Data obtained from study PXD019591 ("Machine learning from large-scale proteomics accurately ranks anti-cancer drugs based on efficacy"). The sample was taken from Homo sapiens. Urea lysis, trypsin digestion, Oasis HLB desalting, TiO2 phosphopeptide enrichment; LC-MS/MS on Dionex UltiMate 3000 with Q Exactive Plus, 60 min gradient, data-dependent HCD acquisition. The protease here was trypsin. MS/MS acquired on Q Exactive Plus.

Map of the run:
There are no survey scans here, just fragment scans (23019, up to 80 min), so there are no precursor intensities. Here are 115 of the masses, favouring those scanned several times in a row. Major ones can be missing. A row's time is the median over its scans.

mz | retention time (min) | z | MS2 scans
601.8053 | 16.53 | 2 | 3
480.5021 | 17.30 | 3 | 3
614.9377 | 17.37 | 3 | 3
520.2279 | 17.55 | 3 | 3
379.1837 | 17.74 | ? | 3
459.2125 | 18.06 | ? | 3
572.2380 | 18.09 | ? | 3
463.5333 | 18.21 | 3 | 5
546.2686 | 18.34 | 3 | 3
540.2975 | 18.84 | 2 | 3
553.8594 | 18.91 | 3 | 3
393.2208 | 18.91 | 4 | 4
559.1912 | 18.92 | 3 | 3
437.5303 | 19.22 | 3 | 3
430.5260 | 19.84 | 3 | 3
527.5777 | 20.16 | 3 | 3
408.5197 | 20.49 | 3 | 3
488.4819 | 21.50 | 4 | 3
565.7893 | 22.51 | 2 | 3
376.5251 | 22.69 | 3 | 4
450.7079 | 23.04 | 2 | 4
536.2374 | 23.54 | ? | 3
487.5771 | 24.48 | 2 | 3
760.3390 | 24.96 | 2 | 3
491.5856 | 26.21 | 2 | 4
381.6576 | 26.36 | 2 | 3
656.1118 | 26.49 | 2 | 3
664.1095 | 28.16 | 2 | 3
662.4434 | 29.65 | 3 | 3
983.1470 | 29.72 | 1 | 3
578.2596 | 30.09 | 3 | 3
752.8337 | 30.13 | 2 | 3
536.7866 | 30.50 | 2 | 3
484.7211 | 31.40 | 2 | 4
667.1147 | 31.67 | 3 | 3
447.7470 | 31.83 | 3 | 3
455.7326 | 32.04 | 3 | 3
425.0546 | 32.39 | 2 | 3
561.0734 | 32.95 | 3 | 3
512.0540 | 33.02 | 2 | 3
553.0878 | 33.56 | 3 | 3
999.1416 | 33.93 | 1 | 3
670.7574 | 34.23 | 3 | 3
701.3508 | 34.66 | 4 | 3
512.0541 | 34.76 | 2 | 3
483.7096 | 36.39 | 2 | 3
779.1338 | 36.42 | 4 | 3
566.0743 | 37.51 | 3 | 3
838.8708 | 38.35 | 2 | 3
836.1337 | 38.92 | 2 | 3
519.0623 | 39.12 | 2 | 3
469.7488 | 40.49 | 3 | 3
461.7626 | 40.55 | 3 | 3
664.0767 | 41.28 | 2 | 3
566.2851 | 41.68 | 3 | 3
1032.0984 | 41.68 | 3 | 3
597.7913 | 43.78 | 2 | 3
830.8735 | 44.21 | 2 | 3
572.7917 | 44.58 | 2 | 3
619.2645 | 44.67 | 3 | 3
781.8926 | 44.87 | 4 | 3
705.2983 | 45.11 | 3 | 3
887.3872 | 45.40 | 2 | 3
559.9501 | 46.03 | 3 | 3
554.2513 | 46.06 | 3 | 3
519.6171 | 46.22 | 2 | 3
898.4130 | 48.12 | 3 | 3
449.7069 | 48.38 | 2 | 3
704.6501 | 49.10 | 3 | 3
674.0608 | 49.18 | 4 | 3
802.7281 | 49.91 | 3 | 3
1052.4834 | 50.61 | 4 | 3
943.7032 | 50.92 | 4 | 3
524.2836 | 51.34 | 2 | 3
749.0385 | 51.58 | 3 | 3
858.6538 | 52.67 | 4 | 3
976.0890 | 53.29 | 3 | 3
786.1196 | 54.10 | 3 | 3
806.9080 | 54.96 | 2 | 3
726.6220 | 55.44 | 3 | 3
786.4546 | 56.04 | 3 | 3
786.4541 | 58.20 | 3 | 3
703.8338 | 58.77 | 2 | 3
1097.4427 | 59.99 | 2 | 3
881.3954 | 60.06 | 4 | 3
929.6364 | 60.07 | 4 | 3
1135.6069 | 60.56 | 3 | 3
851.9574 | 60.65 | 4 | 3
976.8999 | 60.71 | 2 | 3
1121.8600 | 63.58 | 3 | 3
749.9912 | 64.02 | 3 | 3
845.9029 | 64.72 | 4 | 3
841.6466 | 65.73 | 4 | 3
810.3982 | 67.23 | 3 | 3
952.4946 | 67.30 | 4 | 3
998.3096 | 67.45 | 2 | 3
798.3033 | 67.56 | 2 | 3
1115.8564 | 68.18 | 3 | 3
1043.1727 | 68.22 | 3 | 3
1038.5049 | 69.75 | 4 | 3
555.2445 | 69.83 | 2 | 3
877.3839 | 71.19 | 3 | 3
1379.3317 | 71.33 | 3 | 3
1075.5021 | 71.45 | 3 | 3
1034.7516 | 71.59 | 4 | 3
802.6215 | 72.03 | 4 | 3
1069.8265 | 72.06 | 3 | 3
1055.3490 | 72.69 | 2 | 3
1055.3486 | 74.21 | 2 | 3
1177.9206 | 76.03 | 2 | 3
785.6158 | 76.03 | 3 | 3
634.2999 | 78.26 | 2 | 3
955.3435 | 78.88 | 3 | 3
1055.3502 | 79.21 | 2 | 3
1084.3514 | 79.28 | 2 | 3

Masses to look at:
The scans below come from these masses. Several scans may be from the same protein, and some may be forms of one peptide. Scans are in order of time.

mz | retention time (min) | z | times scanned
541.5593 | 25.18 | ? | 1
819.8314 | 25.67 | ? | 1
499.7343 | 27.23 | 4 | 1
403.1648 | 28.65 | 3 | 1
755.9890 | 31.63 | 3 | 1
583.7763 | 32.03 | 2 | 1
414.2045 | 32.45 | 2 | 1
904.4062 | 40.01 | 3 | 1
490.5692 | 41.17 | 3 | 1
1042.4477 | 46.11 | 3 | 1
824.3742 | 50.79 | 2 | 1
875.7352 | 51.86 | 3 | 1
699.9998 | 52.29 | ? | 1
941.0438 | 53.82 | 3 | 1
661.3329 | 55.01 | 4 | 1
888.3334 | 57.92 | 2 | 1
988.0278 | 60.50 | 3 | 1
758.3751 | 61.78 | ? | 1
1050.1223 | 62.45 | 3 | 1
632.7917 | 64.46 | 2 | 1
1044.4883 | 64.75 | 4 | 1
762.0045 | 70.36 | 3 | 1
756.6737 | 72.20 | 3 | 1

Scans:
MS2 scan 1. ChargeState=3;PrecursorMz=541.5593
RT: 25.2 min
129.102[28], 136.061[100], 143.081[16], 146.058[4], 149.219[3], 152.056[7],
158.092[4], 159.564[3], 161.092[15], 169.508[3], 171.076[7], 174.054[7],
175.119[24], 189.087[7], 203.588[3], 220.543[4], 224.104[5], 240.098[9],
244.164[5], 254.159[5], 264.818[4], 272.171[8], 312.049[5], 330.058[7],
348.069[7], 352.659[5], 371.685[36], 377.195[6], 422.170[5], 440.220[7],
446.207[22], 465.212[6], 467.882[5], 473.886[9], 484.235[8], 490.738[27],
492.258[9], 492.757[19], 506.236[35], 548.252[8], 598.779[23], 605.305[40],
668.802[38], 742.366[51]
Peptide call: STS(+79.97)ATDTHHVEMAR [0.95]
Protein: Branched-chain alpha-ketoacid dehydrogenase kinase (BCKDK, O14874)
Labelled peaks: y(6) (742.366), y(5) (605.305), y(12)-H3PO4^2 (668.802), y(6)^2 (371.685), y(4) (506.236), y(8)^2 (490.738), y(1) (175.119), y(10)^2 (598.779), a(2) (161.092), y(9)^2 (548.252), b(2) (189.087), y(7)^2 (440.220), b(2)-H2O (171.076), y(3) (377.195), y(1)-NH3 (158.092)

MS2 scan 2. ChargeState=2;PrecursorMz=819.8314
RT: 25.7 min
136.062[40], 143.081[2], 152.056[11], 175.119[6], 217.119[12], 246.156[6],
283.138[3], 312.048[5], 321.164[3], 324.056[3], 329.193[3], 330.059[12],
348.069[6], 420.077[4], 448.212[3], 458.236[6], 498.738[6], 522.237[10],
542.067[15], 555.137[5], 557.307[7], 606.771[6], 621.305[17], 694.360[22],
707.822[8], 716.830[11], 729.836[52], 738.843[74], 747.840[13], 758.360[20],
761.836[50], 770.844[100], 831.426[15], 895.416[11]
Relative to scan 1, the neutral mass is about 15.99 Da heavier. Recurring here: scan 1's y(1). Shifted by that mass, divided by the ion's charge: that scan's y(4) to 522.237, y(5) to 621.305, y(6) to 758.360, y(7)^2 to 448.212, y(8)^2 to 498.738.
Peptide call: S(+79.97)TSATDTHHVEM(+15.99)AR [0.60]; or STS(+79.97)ATDTHHVEM(+15.99)AR [0.20]; or ST(+79.97)SATDTHHVEM(+15.99)AR [0.15]
Same sequence; the site is what is uncertain.
Protein: Branched-chain alpha-ketoacid dehydrogenase kinase (BCKDK, O14874)
Labelled peaks, assuming the first: parent-H3PO4^2 (770.844), y(6)-CH4SO (694.360), y(6) (758.360), y(5) (621.305), y(7)-CH4SO (831.426), y(7) (895.416), y(4) (522.237), y(5)-CH4SO (557.307), y(4)-CH4SO (458.236), y(10)^2 (606.771), y(2) (246.156), y(1) (175.119), y(8)^2 (498.738), y(3)-CH4SO (329.193), y(7)^2 (448.212)

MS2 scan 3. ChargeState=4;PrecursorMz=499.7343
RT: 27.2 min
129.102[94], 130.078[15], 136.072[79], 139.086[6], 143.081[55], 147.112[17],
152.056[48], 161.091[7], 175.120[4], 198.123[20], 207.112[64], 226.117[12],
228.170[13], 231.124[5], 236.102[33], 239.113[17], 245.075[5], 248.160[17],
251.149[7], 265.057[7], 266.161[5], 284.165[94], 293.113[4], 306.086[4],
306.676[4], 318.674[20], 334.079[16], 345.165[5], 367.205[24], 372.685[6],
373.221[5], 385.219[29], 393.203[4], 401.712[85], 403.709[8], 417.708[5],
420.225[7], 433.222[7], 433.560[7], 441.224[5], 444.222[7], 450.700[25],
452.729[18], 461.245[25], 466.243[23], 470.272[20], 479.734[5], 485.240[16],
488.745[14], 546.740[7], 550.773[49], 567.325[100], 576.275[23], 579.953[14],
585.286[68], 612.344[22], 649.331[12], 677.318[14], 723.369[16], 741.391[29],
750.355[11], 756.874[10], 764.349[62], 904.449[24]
Peptide call: TS(+79.97)SKHKEDVYENLHTK [0.40]; or T(+79.97)SSKHKEDVYENLHTK [0.25]; or TSS(+79.97)KHKEDVYENLHTK [0.20]
Same sequence; the site is what is uncertain.
Protein: Tyrosine-protein phosphatase non-receptor type 6 (PTPN6, P29350)
Labelled peaks, assuming the first: y(1)-H2O (129.102), y(9)-H2O^2 (550.773), y(3) (385.219), y(6) (741.391), y(3)-H2O (367.205), y(7) (904.449), y(5) (612.344), y(7)^2 (452.729), y(2) (248.160), y(1) (147.112), y(6)-H2O (723.369), y(12)^2 (756.874), b(9)^2 (546.740), y(5)^2 (306.676)

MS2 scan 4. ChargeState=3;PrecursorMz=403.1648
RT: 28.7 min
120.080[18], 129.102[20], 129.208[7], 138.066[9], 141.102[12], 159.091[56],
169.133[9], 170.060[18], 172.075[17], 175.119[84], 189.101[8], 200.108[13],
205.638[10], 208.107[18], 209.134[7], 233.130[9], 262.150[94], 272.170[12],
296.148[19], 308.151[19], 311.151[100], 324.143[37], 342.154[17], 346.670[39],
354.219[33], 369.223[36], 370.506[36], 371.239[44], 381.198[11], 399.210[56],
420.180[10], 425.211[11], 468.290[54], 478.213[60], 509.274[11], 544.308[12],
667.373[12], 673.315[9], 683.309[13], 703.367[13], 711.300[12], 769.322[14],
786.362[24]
Peptide call: HWNGS(+79.97)FHSR [0.99]
Protein: Vasculin-like protein 1 (GPBP1L1, Q9HC44)
Labelled peaks: y(2) (262.150), y(1) (175.119), y(3) (399.210), imm(W) (159.091), b(2) (324.143), parent-H3PO4^3 (370.506), y(7)-H3PO4 (786.362), y(5)-H3PO4^2 (308.151), a(2) (296.148), imm(F) (120.080), y(3)^2 (200.108), b(6)-H3PO4 (711.300), y(3)-H2O (381.198), b(3)-H2O (420.180)

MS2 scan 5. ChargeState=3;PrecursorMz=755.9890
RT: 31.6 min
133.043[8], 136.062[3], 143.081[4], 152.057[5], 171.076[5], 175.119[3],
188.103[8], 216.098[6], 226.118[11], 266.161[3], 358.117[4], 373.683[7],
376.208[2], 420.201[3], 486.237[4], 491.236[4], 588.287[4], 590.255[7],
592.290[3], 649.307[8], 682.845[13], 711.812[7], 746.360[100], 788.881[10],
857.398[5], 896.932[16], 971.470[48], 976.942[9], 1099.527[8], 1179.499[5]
Peptide call: NTC(+57.02)FS(+79.97)PDHKQPQPGTAGGMR [0.99]
Protein: Tetratricopeptide repeat protein 28 (TTC28, Q96AY4)
Labelled peaks: y(8) (746.360), y(10) (971.470), y(17)-H3PO4^2 (896.932), y(13)^2 (682.845), internal-QP (226.118), y(15)^2 (788.881), y(18)-H3PO4^2 (976.942), y(7) (649.307), y(11) (1099.527), imm(C(cam)) (133.043), a(2) (188.103), y(8)^2 (373.683), b(12)-H3PO4^2 (711.812), b(2) (216.098), y(9)-NH3 (857.398), y(10)^2 (486.237), y(5) (491.236), b(3)-H2O (358.117), y(6) (592.290), y(4) (420.201), internal-HK (266.161), y(1) (175.119)

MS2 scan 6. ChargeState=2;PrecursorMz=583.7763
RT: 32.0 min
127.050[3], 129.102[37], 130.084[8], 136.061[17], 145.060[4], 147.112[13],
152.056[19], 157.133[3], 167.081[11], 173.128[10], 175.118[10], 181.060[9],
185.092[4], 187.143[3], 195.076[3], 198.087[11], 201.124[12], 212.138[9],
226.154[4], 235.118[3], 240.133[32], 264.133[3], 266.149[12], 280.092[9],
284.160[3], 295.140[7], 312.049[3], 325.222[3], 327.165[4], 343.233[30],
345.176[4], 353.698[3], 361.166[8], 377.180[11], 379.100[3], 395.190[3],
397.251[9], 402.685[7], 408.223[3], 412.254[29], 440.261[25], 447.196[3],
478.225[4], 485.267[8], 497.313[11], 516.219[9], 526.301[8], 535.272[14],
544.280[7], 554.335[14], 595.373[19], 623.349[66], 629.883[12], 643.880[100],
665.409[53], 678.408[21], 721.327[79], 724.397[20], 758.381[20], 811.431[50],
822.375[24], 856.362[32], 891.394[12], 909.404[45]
Peptide call: GSISTPNS(+79.97)PVK [0.99]
Protein: Tetratricopeptide repeat protein 28 (TTC28, Q96AY4)
Labelled peaks: y(6) (721.327), y(6)-H3PO4 (623.349), y(8)-H3PO4 (811.431), y(8) (909.404), y(1)-H2O (129.102), b(3)-H2O (240.133), y(3) (343.233), y(4)-H3PO4 (412.254), y(7) (822.375), y(7)-H3PO4 (724.397), y(1) (147.112), internal-SI (201.124), y(8)-H2O (891.394), internal-SI-CO (173.128), y(1)-NH3 (130.084), y(5)-H3PO4 (526.301), y(6)^2 (361.166), y(7)-H2O^2 (402.685), b(4)-H2O (327.165), b(2) (145.060), b(4) (345.176), y(3)-H2O (325.222), internal-PNS(+79.97) (379.100), b(2)-H2O (127.050)

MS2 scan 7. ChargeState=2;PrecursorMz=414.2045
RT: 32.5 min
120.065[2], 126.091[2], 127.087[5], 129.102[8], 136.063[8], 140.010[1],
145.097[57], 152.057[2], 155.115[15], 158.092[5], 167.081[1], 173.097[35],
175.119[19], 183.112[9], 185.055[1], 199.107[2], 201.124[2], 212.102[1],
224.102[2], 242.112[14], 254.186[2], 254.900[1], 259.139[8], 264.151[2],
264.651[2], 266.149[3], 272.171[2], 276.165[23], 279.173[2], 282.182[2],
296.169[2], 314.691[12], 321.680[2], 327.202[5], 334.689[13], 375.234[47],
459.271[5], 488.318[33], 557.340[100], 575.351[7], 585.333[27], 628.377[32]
Peptide call: TAS(+79.97)LVTR [0.95]
Protein: Serine/threonine-protein kinase TAO1 (TAOK1, Q7L7X3)
Labelled peaks: y(5)-H3PO4 (557.340), a(2) (145.097), y(3) (375.234), y(4) (488.318), y(6)-H3PO4 (628.377), y(2) (276.165), y(1) (175.119), b(3)-H3PO4 (242.112), y(6)-H3PO4^2 (314.691), internal-VT-H2O (183.112), y(2)-NH3 (259.139), y(1)-NH3 (158.092), internal-VT (201.124), y(5)-H3PO4^2 (279.173)

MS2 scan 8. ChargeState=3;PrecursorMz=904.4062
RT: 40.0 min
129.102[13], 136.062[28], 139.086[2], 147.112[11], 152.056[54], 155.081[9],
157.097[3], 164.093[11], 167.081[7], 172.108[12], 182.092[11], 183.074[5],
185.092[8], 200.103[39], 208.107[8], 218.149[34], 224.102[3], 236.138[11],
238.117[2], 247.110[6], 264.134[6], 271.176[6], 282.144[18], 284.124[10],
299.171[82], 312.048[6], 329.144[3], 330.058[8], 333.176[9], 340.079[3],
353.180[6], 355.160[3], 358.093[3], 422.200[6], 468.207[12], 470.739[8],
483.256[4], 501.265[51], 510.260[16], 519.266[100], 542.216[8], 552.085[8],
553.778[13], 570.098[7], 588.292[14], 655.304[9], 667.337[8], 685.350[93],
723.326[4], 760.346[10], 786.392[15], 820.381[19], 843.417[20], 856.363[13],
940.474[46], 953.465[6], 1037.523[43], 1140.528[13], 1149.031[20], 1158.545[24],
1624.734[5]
Peptide call: QAVPSGSSGSLSTSSSSS(+79.97)PPGTPSPADAK [0.55]; or QAVPSGS(+79.97)SGSLSTSSSSSPPGTPSPADAK [0.10]; or QAVPSGSS(+79.97)GSLSTSSSSSPPGTPSPADAK [0.05]; or QAVPSGSSGSLSTSSS(+79.97)SSPPGTPSPADAK [0.05]; or anything else [0.25]
Same sequence; the site is what is uncertain.
Protein: CCAAT/enhancer-binding protein beta (CEBPB, P17676), if the peptide is right
Labelled peaks, assuming the first: y(11)^2 (519.266), y(7) (685.350), b(3) (299.171), y(5) (501.265), y(10) (940.474), y(11) (1037.523), b(2) (200.103), y(2) (218.149), y(9) (843.417), b(3)-NH3 (282.144), y(11)-H2O^2 (510.260), y(8) (786.392), y(6) (588.292), y(12)-H3PO4^2 (553.778), y(1)-H2O (129.102), a(2) (172.108), internal-PSPAD (468.207), b(2)-H2O (182.092), y(1) (147.112), internal-PAD (284.124), y(3) (333.176), internal-PG (155.081), internal-PS (185.092), y(7)-H2O (667.337), y(10)^2 (470.739), internal-PS-H2O (167.081), internal-PPGT (353.180), a(3) (271.176), b(11)-H2O (953.465), b(2)-NH3 (183.074), b(5) (483.256), internal-PADA (355.160), internal-PSGS (329.144), internal-PS-CO (157.097)

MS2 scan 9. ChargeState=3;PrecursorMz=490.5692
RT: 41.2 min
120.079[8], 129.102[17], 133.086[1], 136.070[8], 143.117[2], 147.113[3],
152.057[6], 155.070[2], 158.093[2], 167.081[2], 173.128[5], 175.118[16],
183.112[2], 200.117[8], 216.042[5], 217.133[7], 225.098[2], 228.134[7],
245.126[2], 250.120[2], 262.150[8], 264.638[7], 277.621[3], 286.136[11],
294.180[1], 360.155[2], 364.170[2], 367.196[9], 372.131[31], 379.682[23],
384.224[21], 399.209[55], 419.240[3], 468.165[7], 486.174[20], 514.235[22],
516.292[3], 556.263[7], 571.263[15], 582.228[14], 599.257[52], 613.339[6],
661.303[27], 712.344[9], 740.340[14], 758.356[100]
Peptide call: Y(+79.97)KNILPFDHSR [0.99]
Protein: Tyrosine-protein phosphatase non-receptor type 6 (PTPN6, P29350)
Labelled peaks: y(6) (758.356), y(3) (399.209), b(4) (599.257), b(2) (372.131), y(5) (661.303), y(6)^2 (379.682), y(4) (514.235), b(3) (486.174), y(1) (175.118), a(4) (571.263), b(4)-NH3 (582.228), y(6)-H2O (740.340), b(5) (712.344), y(2) (262.150), imm(F) (120.079), b(3)-H2O (468.165), internal-NI (228.134), a(1) (216.042), y(2)-NH3 (245.126), internal-HS (225.098), internal-PFD (360.155), y(1)-NH3 (158.093)

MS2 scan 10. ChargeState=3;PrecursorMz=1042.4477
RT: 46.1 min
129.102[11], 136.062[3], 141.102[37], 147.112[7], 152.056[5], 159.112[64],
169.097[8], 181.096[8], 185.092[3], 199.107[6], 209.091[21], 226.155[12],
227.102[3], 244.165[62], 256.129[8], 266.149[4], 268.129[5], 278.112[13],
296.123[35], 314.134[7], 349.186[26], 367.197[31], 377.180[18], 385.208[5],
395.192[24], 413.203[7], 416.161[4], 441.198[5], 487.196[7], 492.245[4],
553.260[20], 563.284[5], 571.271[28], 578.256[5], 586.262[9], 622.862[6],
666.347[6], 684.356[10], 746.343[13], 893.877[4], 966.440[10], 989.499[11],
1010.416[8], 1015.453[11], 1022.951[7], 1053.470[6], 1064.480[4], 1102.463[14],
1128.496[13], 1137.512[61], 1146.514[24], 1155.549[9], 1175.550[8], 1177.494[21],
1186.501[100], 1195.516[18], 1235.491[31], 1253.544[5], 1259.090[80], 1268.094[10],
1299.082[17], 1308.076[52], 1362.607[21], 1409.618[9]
Peptide call: EPSVPASC(+57.02)AVSATYERS(+79.97)PS(+79.97)PAHLPDDPK [0.55]; or EPSVPASC(+57.02)AVS(+79.97)ATYERSPS(+79.97)PAHLPDDPK [0.10]; or EPSVPASC(+57.02)AVSATY(+79.97)ERSPS(+79.97)PAHLPDDPK [0.05]; or anything else [0.30]
Same sequence; the site is what is uncertain.
Protein: La-related protein 4B (LARP4B, Q92615), if the peptide is right
Labelled peaks, assuming the first: y(2) (244.165), y(24)-H3PO4^2 (1308.076), b(3)-H2O (296.123), y(5) (571.271), b(4)-H2O (395.192), b(2)-H2O (209.091), y(5)-H2O (553.260), y(2)-H2O (226.155), y(1)-H2O (129.102), y(9) (989.499), y(18)-H3PO4^2 (1015.453), y(6) (684.356), internal-PASC(+57.02)AV (586.262), internal-PAS (256.129), internal-PASC(+57.02)A (487.196), y(1) (147.112), b(4) (413.203), b(3) (314.134), a(2) (199.107), y(6)-H2O (666.347), a(4) (385.208), b(6)-H2O (563.284), y(11) (1253.544), internal-LPDD (441.198), b(5)-H2O (492.245), internal-PASC(+57.02) (416.161), b(2) (227.102)

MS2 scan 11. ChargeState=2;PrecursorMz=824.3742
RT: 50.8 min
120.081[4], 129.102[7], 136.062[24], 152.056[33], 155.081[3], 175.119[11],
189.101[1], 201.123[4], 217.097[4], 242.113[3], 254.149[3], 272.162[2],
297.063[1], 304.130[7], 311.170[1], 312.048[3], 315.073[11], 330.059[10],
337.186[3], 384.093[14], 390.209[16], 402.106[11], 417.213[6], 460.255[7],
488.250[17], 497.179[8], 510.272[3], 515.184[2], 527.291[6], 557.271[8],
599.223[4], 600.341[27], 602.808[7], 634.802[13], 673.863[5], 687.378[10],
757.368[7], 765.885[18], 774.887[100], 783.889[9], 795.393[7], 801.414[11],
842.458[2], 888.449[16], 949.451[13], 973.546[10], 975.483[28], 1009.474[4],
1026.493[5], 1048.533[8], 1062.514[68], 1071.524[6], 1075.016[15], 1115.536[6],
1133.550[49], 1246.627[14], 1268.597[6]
Peptide call: S(+79.97)FSLASSSNSPISQR [0.99]
Protein: Oxysterol-binding protein-related protein 11 (OSBPL11, Q9BXB4)
Labelled peaks: y(10) (1062.514), y(11) (1133.550), y(9) (975.483), y(5) (600.341), y(9)^2 (488.250), y(8) (888.449), y(3) (390.209), y(12) (1246.627), b(3)-H2O (384.093), y(1) (175.119), b(2) (315.073), b(3) (402.106), y(7) (801.414), y(6) (687.378), b(4)-H2O (497.179), b(3)-H3PO4 (304.130), b(4)-H3PO4 (417.213), y(11)-H2O (1115.536), b(2)-H3PO4 (217.097), imm(F) (120.081), internal-SL (201.123), b(4) (515.184), b(2)-H2O (297.063)

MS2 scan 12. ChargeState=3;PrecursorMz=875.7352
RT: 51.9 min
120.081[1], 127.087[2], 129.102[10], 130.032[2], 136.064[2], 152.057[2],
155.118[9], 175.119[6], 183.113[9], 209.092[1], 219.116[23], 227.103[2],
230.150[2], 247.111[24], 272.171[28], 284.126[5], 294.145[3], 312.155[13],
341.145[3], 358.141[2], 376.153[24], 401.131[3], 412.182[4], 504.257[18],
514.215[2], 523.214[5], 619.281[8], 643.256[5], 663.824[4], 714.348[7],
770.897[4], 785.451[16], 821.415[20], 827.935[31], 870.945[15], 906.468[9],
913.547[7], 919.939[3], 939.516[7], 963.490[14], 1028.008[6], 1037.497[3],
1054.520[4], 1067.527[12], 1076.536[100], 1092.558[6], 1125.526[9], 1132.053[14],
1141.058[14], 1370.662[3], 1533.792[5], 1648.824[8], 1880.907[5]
Peptide call: M(+15.99)VEPENAVTITPLRPEDDYS(+79.97)PR [0.99]
Protein: Protein scribble homolog (SCRIB, Q14160)
Labelled peaks: y(19)-H3PO4^2 (1076.536), y(2) (272.171), b(3) (376.153), b(2) (247.111), a(2) (219.116), y(14)-H3PO4^2 (821.415), y(4)-H3PO4 (504.257), y(15)-H3PO4^2 (870.945), y(20)-H3PO4^2 (1141.058), y(17)-H3PO4^2 (963.490), b(3)-CH4SO (312.155), y(16)-H3PO4^2 (906.468), b(2)-CH4SO (183.113), y(19)^2 (1125.526), y(5)-H3PO4 (619.281), y(12)-H3PO4^2 (714.348), y(1) (175.119), y(18)-H3PO4^2 (1028.008), y(13)-H3PO4^2 (770.897), y(11)-H3PO4^2 (663.824), internal-PENA (412.182), y(15)^2 (919.939), internal-PEN (341.145), internal-EP (227.103), b(3)-H2O (358.141), internal-EP-H2O (209.092)

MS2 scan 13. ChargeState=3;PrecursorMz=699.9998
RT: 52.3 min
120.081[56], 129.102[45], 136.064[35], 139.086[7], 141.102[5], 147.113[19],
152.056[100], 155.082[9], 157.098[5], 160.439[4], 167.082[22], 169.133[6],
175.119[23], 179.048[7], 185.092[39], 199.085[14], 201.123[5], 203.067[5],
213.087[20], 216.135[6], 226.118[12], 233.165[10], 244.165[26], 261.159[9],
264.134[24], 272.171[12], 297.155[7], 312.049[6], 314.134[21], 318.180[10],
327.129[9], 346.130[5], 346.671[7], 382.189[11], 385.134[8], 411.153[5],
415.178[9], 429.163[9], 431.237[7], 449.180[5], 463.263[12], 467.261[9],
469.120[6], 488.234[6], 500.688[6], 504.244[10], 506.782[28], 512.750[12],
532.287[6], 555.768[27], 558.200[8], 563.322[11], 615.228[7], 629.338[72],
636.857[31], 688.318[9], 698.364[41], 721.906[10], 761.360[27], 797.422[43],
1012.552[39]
Peptide call: DPTDEGIFISKVS(+79.97)PTGAAGR [0.99]
Protein: Protein scribble homolog (SCRIB, Q14160)
Labelled peaks: y(7) (629.338), imm(F) (120.081), y(9)-H3PO4 (797.422), y(8)-H3PO4 (698.364), a(2) (185.092), y(11)-H3PO4 (1012.552), y(13)-H3PO4^2 (636.857), y(11)-H3PO4^2 (506.782), y(11)^2 (555.768), y(1) (175.119), b(3) (314.134), b(2) (213.087), y(10)-H3PO4^2 (463.263), y(12)-H3PO4^2 (563.322), y(15)-H3PO4^2 (721.906), internal-IF-CO (233.165), internal-GIF (318.180), b(4) (429.163), internal-IF (261.159), b(5) (558.200), b(6) (615.228), y(5) (431.237), y(6) (532.287), internal-SK (216.135), b(4)-H2O (411.153), internal-IS (201.123)

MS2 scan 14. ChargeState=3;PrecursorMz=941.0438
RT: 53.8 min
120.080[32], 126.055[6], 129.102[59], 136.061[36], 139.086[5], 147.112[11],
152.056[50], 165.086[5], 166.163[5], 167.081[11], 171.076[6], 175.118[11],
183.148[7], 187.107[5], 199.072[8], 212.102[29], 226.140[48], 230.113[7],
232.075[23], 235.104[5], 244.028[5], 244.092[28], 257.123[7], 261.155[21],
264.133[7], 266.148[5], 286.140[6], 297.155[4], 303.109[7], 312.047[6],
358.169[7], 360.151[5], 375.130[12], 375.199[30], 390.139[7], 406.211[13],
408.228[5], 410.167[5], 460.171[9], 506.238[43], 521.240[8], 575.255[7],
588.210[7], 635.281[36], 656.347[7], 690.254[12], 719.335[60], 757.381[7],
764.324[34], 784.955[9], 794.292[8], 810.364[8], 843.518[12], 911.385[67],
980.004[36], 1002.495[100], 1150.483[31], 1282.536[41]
Peptide call: AC(+57.02)ASSETESEAGDIMDQQFEEMNNK [0.90]
Protein: Tetratricopeptide repeat protein 28 (TTC28, Q96AY4)
Labelled peaks: y(7) (911.385), y(1)-H2O (129.102), y(4) (506.238), y(10) (1282.536), y(5) (635.281), y(6) (764.324), imm(F) (120.080), y(9)-NH3 (1150.483), y(3) (375.199), internal-AGD (244.092), b(2) (232.075), y(2) (261.155), internal-MDQ (375.130), y(1) (147.112), y(3)-NH3 (358.169), b(3) (303.109), y(9)-H2O^2 (575.255), b(6)-H2O (588.210), internal-GDI (286.140)

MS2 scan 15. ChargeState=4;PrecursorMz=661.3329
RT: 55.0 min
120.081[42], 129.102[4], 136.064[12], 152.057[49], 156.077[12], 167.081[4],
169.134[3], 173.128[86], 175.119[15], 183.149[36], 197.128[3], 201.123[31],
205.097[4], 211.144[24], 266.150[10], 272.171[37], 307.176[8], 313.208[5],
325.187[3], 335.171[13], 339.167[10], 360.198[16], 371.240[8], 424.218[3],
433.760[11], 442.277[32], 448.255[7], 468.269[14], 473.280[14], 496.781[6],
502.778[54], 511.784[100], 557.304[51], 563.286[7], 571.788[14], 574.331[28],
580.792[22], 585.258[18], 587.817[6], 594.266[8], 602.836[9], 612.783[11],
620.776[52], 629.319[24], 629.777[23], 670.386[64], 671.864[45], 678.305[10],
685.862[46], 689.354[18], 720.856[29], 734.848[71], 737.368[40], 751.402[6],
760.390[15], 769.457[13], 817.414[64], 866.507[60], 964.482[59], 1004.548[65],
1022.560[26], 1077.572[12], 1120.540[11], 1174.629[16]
Peptide call: RREPES(+79.97)PPASAPIPLFGADTIGQR [0.95]
Protein: Tetratricopeptide repeat protein 28 (TTC28, Q96AY4)
Labelled peaks: b(13)^2 (734.848), y(8) (817.414), y(9) (964.482), b(11)-H2O^2 (620.776), y(5)-NH3 (557.304), b(13)-H3PO4^2 (685.862), imm(F) (120.081), b(6)-H3PO4 (737.368), internal-PI-CO (183.149), y(5) (574.331), b(12)-H3PO4^2 (629.319), internal-PI (211.144), b(11)^2 (629.777), b(11)-H3PO4^2 (580.792), b(10)-H2O^2 (585.258), y(6) (689.354), y(3) (360.198), y(11) (1174.629), y(1) (175.119), y(7) (760.390), y(4) (473.280), y(10) (1077.572), internal-PPA (266.150), b(12)^2 (678.305), b(10)^2 (594.266), y(11)^2 (587.817), b(2) (313.208), internal-FG (205.097), internal-PPASA (424.218)

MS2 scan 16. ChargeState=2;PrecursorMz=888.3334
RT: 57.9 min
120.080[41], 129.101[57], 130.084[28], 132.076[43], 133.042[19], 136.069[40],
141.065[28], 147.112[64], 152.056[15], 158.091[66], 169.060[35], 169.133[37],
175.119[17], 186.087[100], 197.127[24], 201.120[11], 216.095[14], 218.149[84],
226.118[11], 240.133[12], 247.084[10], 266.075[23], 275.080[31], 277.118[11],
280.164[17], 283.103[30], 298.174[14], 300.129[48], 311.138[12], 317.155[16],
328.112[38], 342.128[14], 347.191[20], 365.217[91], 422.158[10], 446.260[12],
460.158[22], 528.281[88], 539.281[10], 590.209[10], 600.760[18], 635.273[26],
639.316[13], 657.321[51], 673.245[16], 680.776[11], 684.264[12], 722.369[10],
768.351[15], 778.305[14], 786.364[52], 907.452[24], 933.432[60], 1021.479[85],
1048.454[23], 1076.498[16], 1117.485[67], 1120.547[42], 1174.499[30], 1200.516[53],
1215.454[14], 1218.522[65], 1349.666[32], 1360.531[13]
Peptide call: NANC(+57.02)TS(+79.97)DFEEYFAK [0.98]
Protein: Zinc finger E-box-binding homeobox 2 (ZEB2, O60315)
Labelled peaks: b(2) (186.087), y(3) (365.217), y(4) (528.281), y(2) (218.149), y(9)-H3PO4 (1117.485), a(2) (158.091), y(10)-H3PO4 (1218.522), y(1) (147.112), y(7) (933.432), y(1)-H2O (129.101), y(6) (786.364), y(5) (657.321), b(3) (300.129), imm(F) (120.080), b(2)-NH3 (169.060), internal-NC(+57.02) (275.080), b(3)-NH3 (283.103), y(1)-NH3 (130.084), y(8) (1048.454), b(4) (460.158), imm(C(cam)) (133.042), y(6)-H2O (768.351), y(9) (1215.454), y(5)-H2O (639.316), internal-YF (311.138), internal-FE (277.118), y(2)-NH3 (201.120), internal-NC(+57.02)-CO (247.084)

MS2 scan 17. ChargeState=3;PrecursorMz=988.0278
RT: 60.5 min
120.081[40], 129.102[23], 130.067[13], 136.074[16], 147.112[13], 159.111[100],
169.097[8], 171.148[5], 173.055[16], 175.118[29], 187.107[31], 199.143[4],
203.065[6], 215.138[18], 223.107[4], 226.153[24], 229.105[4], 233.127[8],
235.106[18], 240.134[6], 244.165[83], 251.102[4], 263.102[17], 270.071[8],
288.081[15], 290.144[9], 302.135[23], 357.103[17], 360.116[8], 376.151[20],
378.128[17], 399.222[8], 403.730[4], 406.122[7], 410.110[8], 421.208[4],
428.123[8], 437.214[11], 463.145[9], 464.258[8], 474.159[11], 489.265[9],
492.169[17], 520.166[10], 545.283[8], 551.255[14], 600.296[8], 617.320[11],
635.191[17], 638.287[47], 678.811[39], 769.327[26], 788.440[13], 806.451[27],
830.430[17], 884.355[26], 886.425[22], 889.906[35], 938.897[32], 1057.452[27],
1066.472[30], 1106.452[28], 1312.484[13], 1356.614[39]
Peptide call: DGDSYDPY(+79.97)DFSDTEEEMPQVHT(+79.97)PK [0.20]; or DGDS(+79.97)YDPYDFS(+79.97)DTEEEMPQVHTPK [0.10]; or DGDSYDPYDFS(+79.97)DTEEEMPQVHT(+79.97)PK [0.10]; or DGDSYDPYDFSDT(+79.97)EEEMPQVHT(+79.97)PK [0.10]; or anything else [0.50]
Same sequence; the site is what is uncertain.
Protein: DNA replication licensing factor MCM3 (MCM3, P25205), if the peptide is right
Labelled peaks, assuming the first: y(2) (244.165), imm(F) (120.081), y(18)-H3PO4^2 (1106.452), y(2)-H2O (226.153), y(1)-H2O (129.102), internal-YDP (376.151), b(4)-H2O (357.103), b(6)-H2O (635.191), b(2) (173.055), imm(Y) (136.074), b(3) (288.081), y(7)-H3PO4 (788.440), y(1) (147.112), b(5)-H2O (520.166), y(4)-H3PO4 (464.258), b(3)-H2O (270.071)

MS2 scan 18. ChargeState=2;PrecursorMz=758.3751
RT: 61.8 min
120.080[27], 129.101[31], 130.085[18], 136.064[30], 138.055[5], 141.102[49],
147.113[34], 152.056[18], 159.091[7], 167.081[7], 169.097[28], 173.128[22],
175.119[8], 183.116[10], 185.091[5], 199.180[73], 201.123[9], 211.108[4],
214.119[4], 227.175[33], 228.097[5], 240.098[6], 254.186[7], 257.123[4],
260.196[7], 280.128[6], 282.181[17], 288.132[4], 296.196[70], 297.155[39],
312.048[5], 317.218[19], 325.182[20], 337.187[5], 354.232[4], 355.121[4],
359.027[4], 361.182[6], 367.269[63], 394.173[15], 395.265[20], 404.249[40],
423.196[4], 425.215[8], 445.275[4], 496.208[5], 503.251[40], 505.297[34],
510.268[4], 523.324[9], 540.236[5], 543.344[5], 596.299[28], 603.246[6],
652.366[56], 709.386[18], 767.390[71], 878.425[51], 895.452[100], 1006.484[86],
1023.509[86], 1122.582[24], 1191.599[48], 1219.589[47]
Peptide call: LLS(+79.97)VQQDFTSGLK [0.99]
Protein: Dysbindin (DTNBP1, Q96EV8)
Labelled peaks: y(8) (895.452), y(9)-NH3 (1006.484), y(9) (1023.509), a(2) (199.180), y(7) (767.390), b(3)-H3PO4 (296.196), y(6) (652.366), y(8)-NH3 (878.425), y(11)-H3PO4 (1191.599), y(4) (404.249), y(9)-H2O^2 (503.251), y(5) (505.297), y(1) (147.113), b(2) (227.175), y(1)-H2O (129.101), y(11)-H3PO4^2 (596.299), imm(F) (120.080), y(10) (1122.582), b(4)-H3PO4 (395.265), y(3) (317.218), parent-H3PO4^2 (709.386), y(1)-NH3 (130.085), b(3) (394.173), b(5)-H3PO4 (523.324), y(2) (260.196), internal-QQ (257.123)

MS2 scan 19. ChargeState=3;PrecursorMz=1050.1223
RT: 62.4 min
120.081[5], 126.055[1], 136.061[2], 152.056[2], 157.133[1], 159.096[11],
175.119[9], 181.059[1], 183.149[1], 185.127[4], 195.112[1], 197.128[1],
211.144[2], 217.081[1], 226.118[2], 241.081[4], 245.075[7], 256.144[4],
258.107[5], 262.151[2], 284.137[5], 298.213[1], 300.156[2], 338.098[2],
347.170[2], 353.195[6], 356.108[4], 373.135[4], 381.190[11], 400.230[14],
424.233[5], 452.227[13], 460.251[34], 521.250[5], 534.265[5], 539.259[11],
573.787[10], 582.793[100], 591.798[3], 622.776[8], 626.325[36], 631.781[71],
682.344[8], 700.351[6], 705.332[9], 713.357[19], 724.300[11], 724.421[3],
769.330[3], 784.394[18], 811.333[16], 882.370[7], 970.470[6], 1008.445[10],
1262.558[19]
Peptide call: LALDGETLGEEEQEDEQPPWASPS(+79.97)PTSR [0.90]
Protein: Protein scribble homolog (SCRIB, Q14160)
Labelled peaks: y(11)-H3PO4^2 (582.793), y(11)^2 (631.781), y(6)-H3PO4 (626.325), y(4) (460.251), y(7)-H3PO4 (713.357), y(11) (1262.558), y(8)-H3PO4 (784.394), y(7) (811.333), internal-PPWA (452.227), y(6) (724.300), internal-PPWAS (539.259), internal-PPW (381.190), y(1) (175.119), b(7)-H2O (682.344), y(11)-H2O^2 (622.776), y(8) (882.370), internal-ED (245.075), y(9)-H3PO4 (970.470), b(7) (700.351), internal-PW (284.137), internal-EQ (258.107), y(10)-H3PO4^2 (534.265), internal-PW-CO (256.144), internal-QED (373.135), b(2) (185.127), y(2) (262.151), internal-QP (226.118), internal-ALD (300.156), a(2) (157.133), b(3) (298.213), internal-ED-CO (217.081), internal-PP (195.112)

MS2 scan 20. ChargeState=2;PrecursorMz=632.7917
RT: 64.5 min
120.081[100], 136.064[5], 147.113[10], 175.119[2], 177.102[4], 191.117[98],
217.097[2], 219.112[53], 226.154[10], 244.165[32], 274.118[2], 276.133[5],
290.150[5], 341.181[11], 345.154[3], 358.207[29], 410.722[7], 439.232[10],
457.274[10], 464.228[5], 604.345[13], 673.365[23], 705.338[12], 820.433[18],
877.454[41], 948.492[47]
Peptide call: AFAGFS(+79.97)FVNPK [0.99]
Protein: Protein kinase C delta type (PRKCD, Q05655)
Labelled peaks: imm(F) (120.081), a(2) (191.117), b(2) (219.112), y(9)-H3PO4 (948.492), y(8)-H3PO4 (877.454), y(2) (244.165), y(3) (358.207), y(6)-H3PO4 (673.365), y(7)-H3PO4 (820.433), y(5) (604.345), y(3)-NH3 (341.181), y(1) (147.113), y(8)-H3PO4^2 (439.232), y(4) (457.274), y(2)-H2O (226.154), y(7)-H3PO4^2 (410.722), internal-FAG (276.133), b(3) (290.150)

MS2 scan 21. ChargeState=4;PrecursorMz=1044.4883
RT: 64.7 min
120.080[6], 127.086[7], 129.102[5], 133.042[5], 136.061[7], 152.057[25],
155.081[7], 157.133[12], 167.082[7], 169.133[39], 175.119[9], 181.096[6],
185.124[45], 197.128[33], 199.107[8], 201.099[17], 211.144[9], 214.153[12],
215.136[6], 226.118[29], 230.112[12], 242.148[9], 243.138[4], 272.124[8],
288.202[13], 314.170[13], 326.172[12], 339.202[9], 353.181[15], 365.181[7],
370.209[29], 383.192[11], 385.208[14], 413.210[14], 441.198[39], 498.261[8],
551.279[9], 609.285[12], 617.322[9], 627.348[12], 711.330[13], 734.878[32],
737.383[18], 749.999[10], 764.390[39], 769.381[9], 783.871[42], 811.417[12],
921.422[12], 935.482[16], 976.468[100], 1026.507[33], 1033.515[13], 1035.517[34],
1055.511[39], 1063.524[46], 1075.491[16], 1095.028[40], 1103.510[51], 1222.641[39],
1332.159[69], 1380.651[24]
Peptide call: LAEAPSPAPTPSPT(+79.97)PVEDLGPQTSTSPGRLS(+79.97)PDFAEELR [0.35]; or LAEAPSPAPTPS(+79.97)PTPVEDLGPQTSTSPGRLS(+79.97)PDFAEELR [0.20]; or LAEAPSPAPTPSPTPVEDLGPQT(+79.97)STSPGRLS(+79.97)PDFAEELR [0.10]; or LAEAPSPAPTPSPTPVEDLGPQTSTS(+79.97)PGRLS(+79.97)PDFAEELR [0.10]; or anything else [0.25]
Same sequence; the site is what is uncertain.
Protein: a variant or close relative of Protein scribble homolog (SCRIB, Q14160), if the peptide is right
Labelled peaks, assuming the first: y(8) (976.468), y(13)^2 (783.871), internal-PVED (441.198), y(6) (764.390), y(19)-H3PO4^2 (1035.517), y(13)-H3PO4^2 (734.878), y(25)-H2O^2 (1380.651), b(8) (737.383), y(19)-H2O^2 (1075.491), b(10) (935.482), internal-APSP (353.181), b(4) (385.208), b(3) (314.170), y(2) (288.202), internal-PVE (326.172), y(16)^2 (921.422), a(2) (157.133), internal-PTPS (383.192), y(1) (175.119), b(6)-H2O (551.279), y(5) (617.322), internal-AEA (272.124), imm(F) (120.080)

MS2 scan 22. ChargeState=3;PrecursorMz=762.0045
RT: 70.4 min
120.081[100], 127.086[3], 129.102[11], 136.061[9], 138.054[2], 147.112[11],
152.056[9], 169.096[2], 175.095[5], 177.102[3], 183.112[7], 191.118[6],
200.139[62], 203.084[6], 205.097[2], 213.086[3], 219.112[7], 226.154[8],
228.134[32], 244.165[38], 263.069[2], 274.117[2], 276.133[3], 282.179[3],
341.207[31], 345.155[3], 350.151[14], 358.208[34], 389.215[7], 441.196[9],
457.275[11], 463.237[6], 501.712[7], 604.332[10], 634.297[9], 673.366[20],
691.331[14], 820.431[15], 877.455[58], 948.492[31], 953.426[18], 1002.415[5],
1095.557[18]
Relative to scan 20, this peptide measures about 1019.42 Da heavier. Recurring here: scan 20's y(1), y(2), y(3) and y(4).
Peptide call: NLIDSM(+15.99)DQSAFAGFS(+79.97)FVNPK [0.99]
Protein: Protein kinase C delta type (PRKCD, Q05655)
Labelled peaks: imm(F) (120.081), a(2) (200.139), y(8)-H3PO4 (877.455), y(2) (244.165), y(3) (358.208), b(2) (228.134), y(9)-H3PO4 (948.492), y(6)-H3PO4 (673.366), y(10)-H3PO4 (1095.557), y(7)-H3PO4 (820.431), y(4) (457.275), y(1) (147.112), y(1)-H2O (129.102), y(2)-H2O (226.154), internal-AF (219.112), internal-AF-CO (191.118), b(9)-H2O (1002.415), internal-FAG (276.133), internal-GF-CO (177.102), internal-GF (205.097), internal-M(+15.99)D (263.069)

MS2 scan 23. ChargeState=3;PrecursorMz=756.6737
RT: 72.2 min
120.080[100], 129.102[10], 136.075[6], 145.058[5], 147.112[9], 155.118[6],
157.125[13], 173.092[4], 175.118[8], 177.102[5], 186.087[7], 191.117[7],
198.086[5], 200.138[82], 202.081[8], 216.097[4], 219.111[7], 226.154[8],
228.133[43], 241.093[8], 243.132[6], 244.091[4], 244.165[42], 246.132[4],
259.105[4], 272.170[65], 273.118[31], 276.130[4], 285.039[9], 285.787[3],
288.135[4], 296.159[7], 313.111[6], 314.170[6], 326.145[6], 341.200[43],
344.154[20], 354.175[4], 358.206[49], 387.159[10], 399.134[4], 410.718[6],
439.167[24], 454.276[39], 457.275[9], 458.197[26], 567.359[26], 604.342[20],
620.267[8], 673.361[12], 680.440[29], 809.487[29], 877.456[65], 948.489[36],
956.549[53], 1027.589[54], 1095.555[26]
Against scan 22, the neutral mass is about 15.99 Da lighter. The peaks in common include that scan's b(2), y(1), y(2), y(3) and y(4).
Peptide call: NLIDSMDQSAFAGFS(+79.97)FVNPK [0.99]
Protein: Protein kinase C delta type (PRKCD, Q05655)
Labelled peaks: imm(F) (120.080), a(2) (200.138), y(8)-H3PO4 (877.456), y(3) (358.206), b(2) (228.133), y(2) (244.165), y(9)-H3PO4 (948.489), y(10)-H3PO4 (1095.555), y(5) (604.342), y(6)-H3PO4 (673.361), y(1)-H2O (129.102), y(1) (147.112), y(4) (457.275), y(2)-H2O (226.154), internal-AF (219.111), internal-AF-CO (191.117), y(7)-H3PO4^2 (410.718), internal-QS-H2O (198.086), internal-QS (216.097), internal-FAG (276.130), internal-DQ (244.091)

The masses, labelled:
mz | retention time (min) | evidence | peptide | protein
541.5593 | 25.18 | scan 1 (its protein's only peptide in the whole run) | STS(+79.97)ATDTHHVEMAR | BCKDK (rests on one peptide)
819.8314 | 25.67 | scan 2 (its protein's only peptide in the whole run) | S(+79.97)TSATDTHHVEM(+15.99)AR (site uncertain) | BCKDK (rests on one peptide)
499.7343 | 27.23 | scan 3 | TS(+79.97)SKHKEDVYENLHTK (site uncertain) | PTPN6
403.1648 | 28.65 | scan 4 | HWNGS(+79.97)FHSR | GPBP1L1
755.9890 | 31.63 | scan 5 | NTC(+57.02)FS(+79.97)PDHKQPQPGTAGGMR | TTC28
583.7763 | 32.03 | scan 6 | GSISTPNS(+79.97)PVK | TTC28
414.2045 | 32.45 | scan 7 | TAS(+79.97)LVTR | TAOK1
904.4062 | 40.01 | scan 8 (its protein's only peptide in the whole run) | QAVPSGSSGSLSTSSSSS(+79.97)PPGTPSPADAK (uncertain) | CEBPB, if the peptide is right (rests on one peptide)
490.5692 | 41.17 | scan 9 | Y(+79.97)KNILPFDHSR | PTPN6
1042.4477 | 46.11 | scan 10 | EPSVPASC(+57.02)AVSATYERS(+79.97)PS(+79.97)PAHLPDDPK (uncertain) | LARP4B, if the peptide is right
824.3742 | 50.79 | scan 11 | S(+79.97)FSLASSSNSPISQR | OSBPL11
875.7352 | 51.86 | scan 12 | M(+15.99)VEPENAVTITPLRPEDDYS(+79.97)PR | SCRIB
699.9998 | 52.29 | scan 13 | DPTDEGIFISKVS(+79.97)PTGAAGR | SCRIB
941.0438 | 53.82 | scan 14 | AC(+57.02)ASSETESEAGDIMDQQFEEMNNK | TTC28
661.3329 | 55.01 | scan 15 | RREPES(+79.97)PPASAPIPLFGADTIGQR | TTC28
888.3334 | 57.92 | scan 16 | NANC(+57.02)TS(+79.97)DFEEYFAK | ZEB2
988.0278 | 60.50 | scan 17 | DGDSYDPY(+79.97)DFSDTEEEMPQVHT(+79.97)PK (only a guess) | MCM3, if the peptide is right
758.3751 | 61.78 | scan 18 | LLS(+79.97)VQQDFTSGLK | DTNBP1
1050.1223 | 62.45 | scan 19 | LALDGETLGEEEQEDEQPPWASPS(+79.97)PTSR | SCRIB
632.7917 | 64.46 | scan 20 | AFAGFS(+79.97)FVNPK | PRKCD
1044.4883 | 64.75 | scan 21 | LAEAPSPAPTPSPT(+79.97)PVEDLGPQTSTSPGRLS(+79.97)PDFAEELR (only a guess) | a variant or close relative of SCRIB, if the peptide is right
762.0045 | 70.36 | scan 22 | NLIDSM(+15.99)DQSAFAGFS(+79.97)FVNPK | PRKCD
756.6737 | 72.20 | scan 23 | NLIDSMDQSAFAGFS(+79.97)FVNPK | PRKCD

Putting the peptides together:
- Scans 3 and 9: 2 peptides of Tyrosine-protein phosphatase non-receptor type 6 (PTPN6, P29350). These scans cover residues 276-286 and 555-570 of its 595 residues.
- Scans 5, 6, 14 and 15: 4 peptides of Tetratricopeptide repeat protein 28 (TTC28, Q96AY4). These scans cover residues 23-46, 1312-1336, 2075-2094 and 2101-2111 of its 2481 residues.
- Scans 12, 13 and 19: 3 peptides of Protein scribble homolog (SCRIB, Q14160). These scans cover residues 816-837, 1128-1147 and 1416-1443 of its 1655 residues. Scan 21 may belong here too.
- Scans 20, 22 and 23: 2 peptides of Protein kinase C delta type (PRKCD, Q05655). These scans cover residues 650-669 of its 676 residues.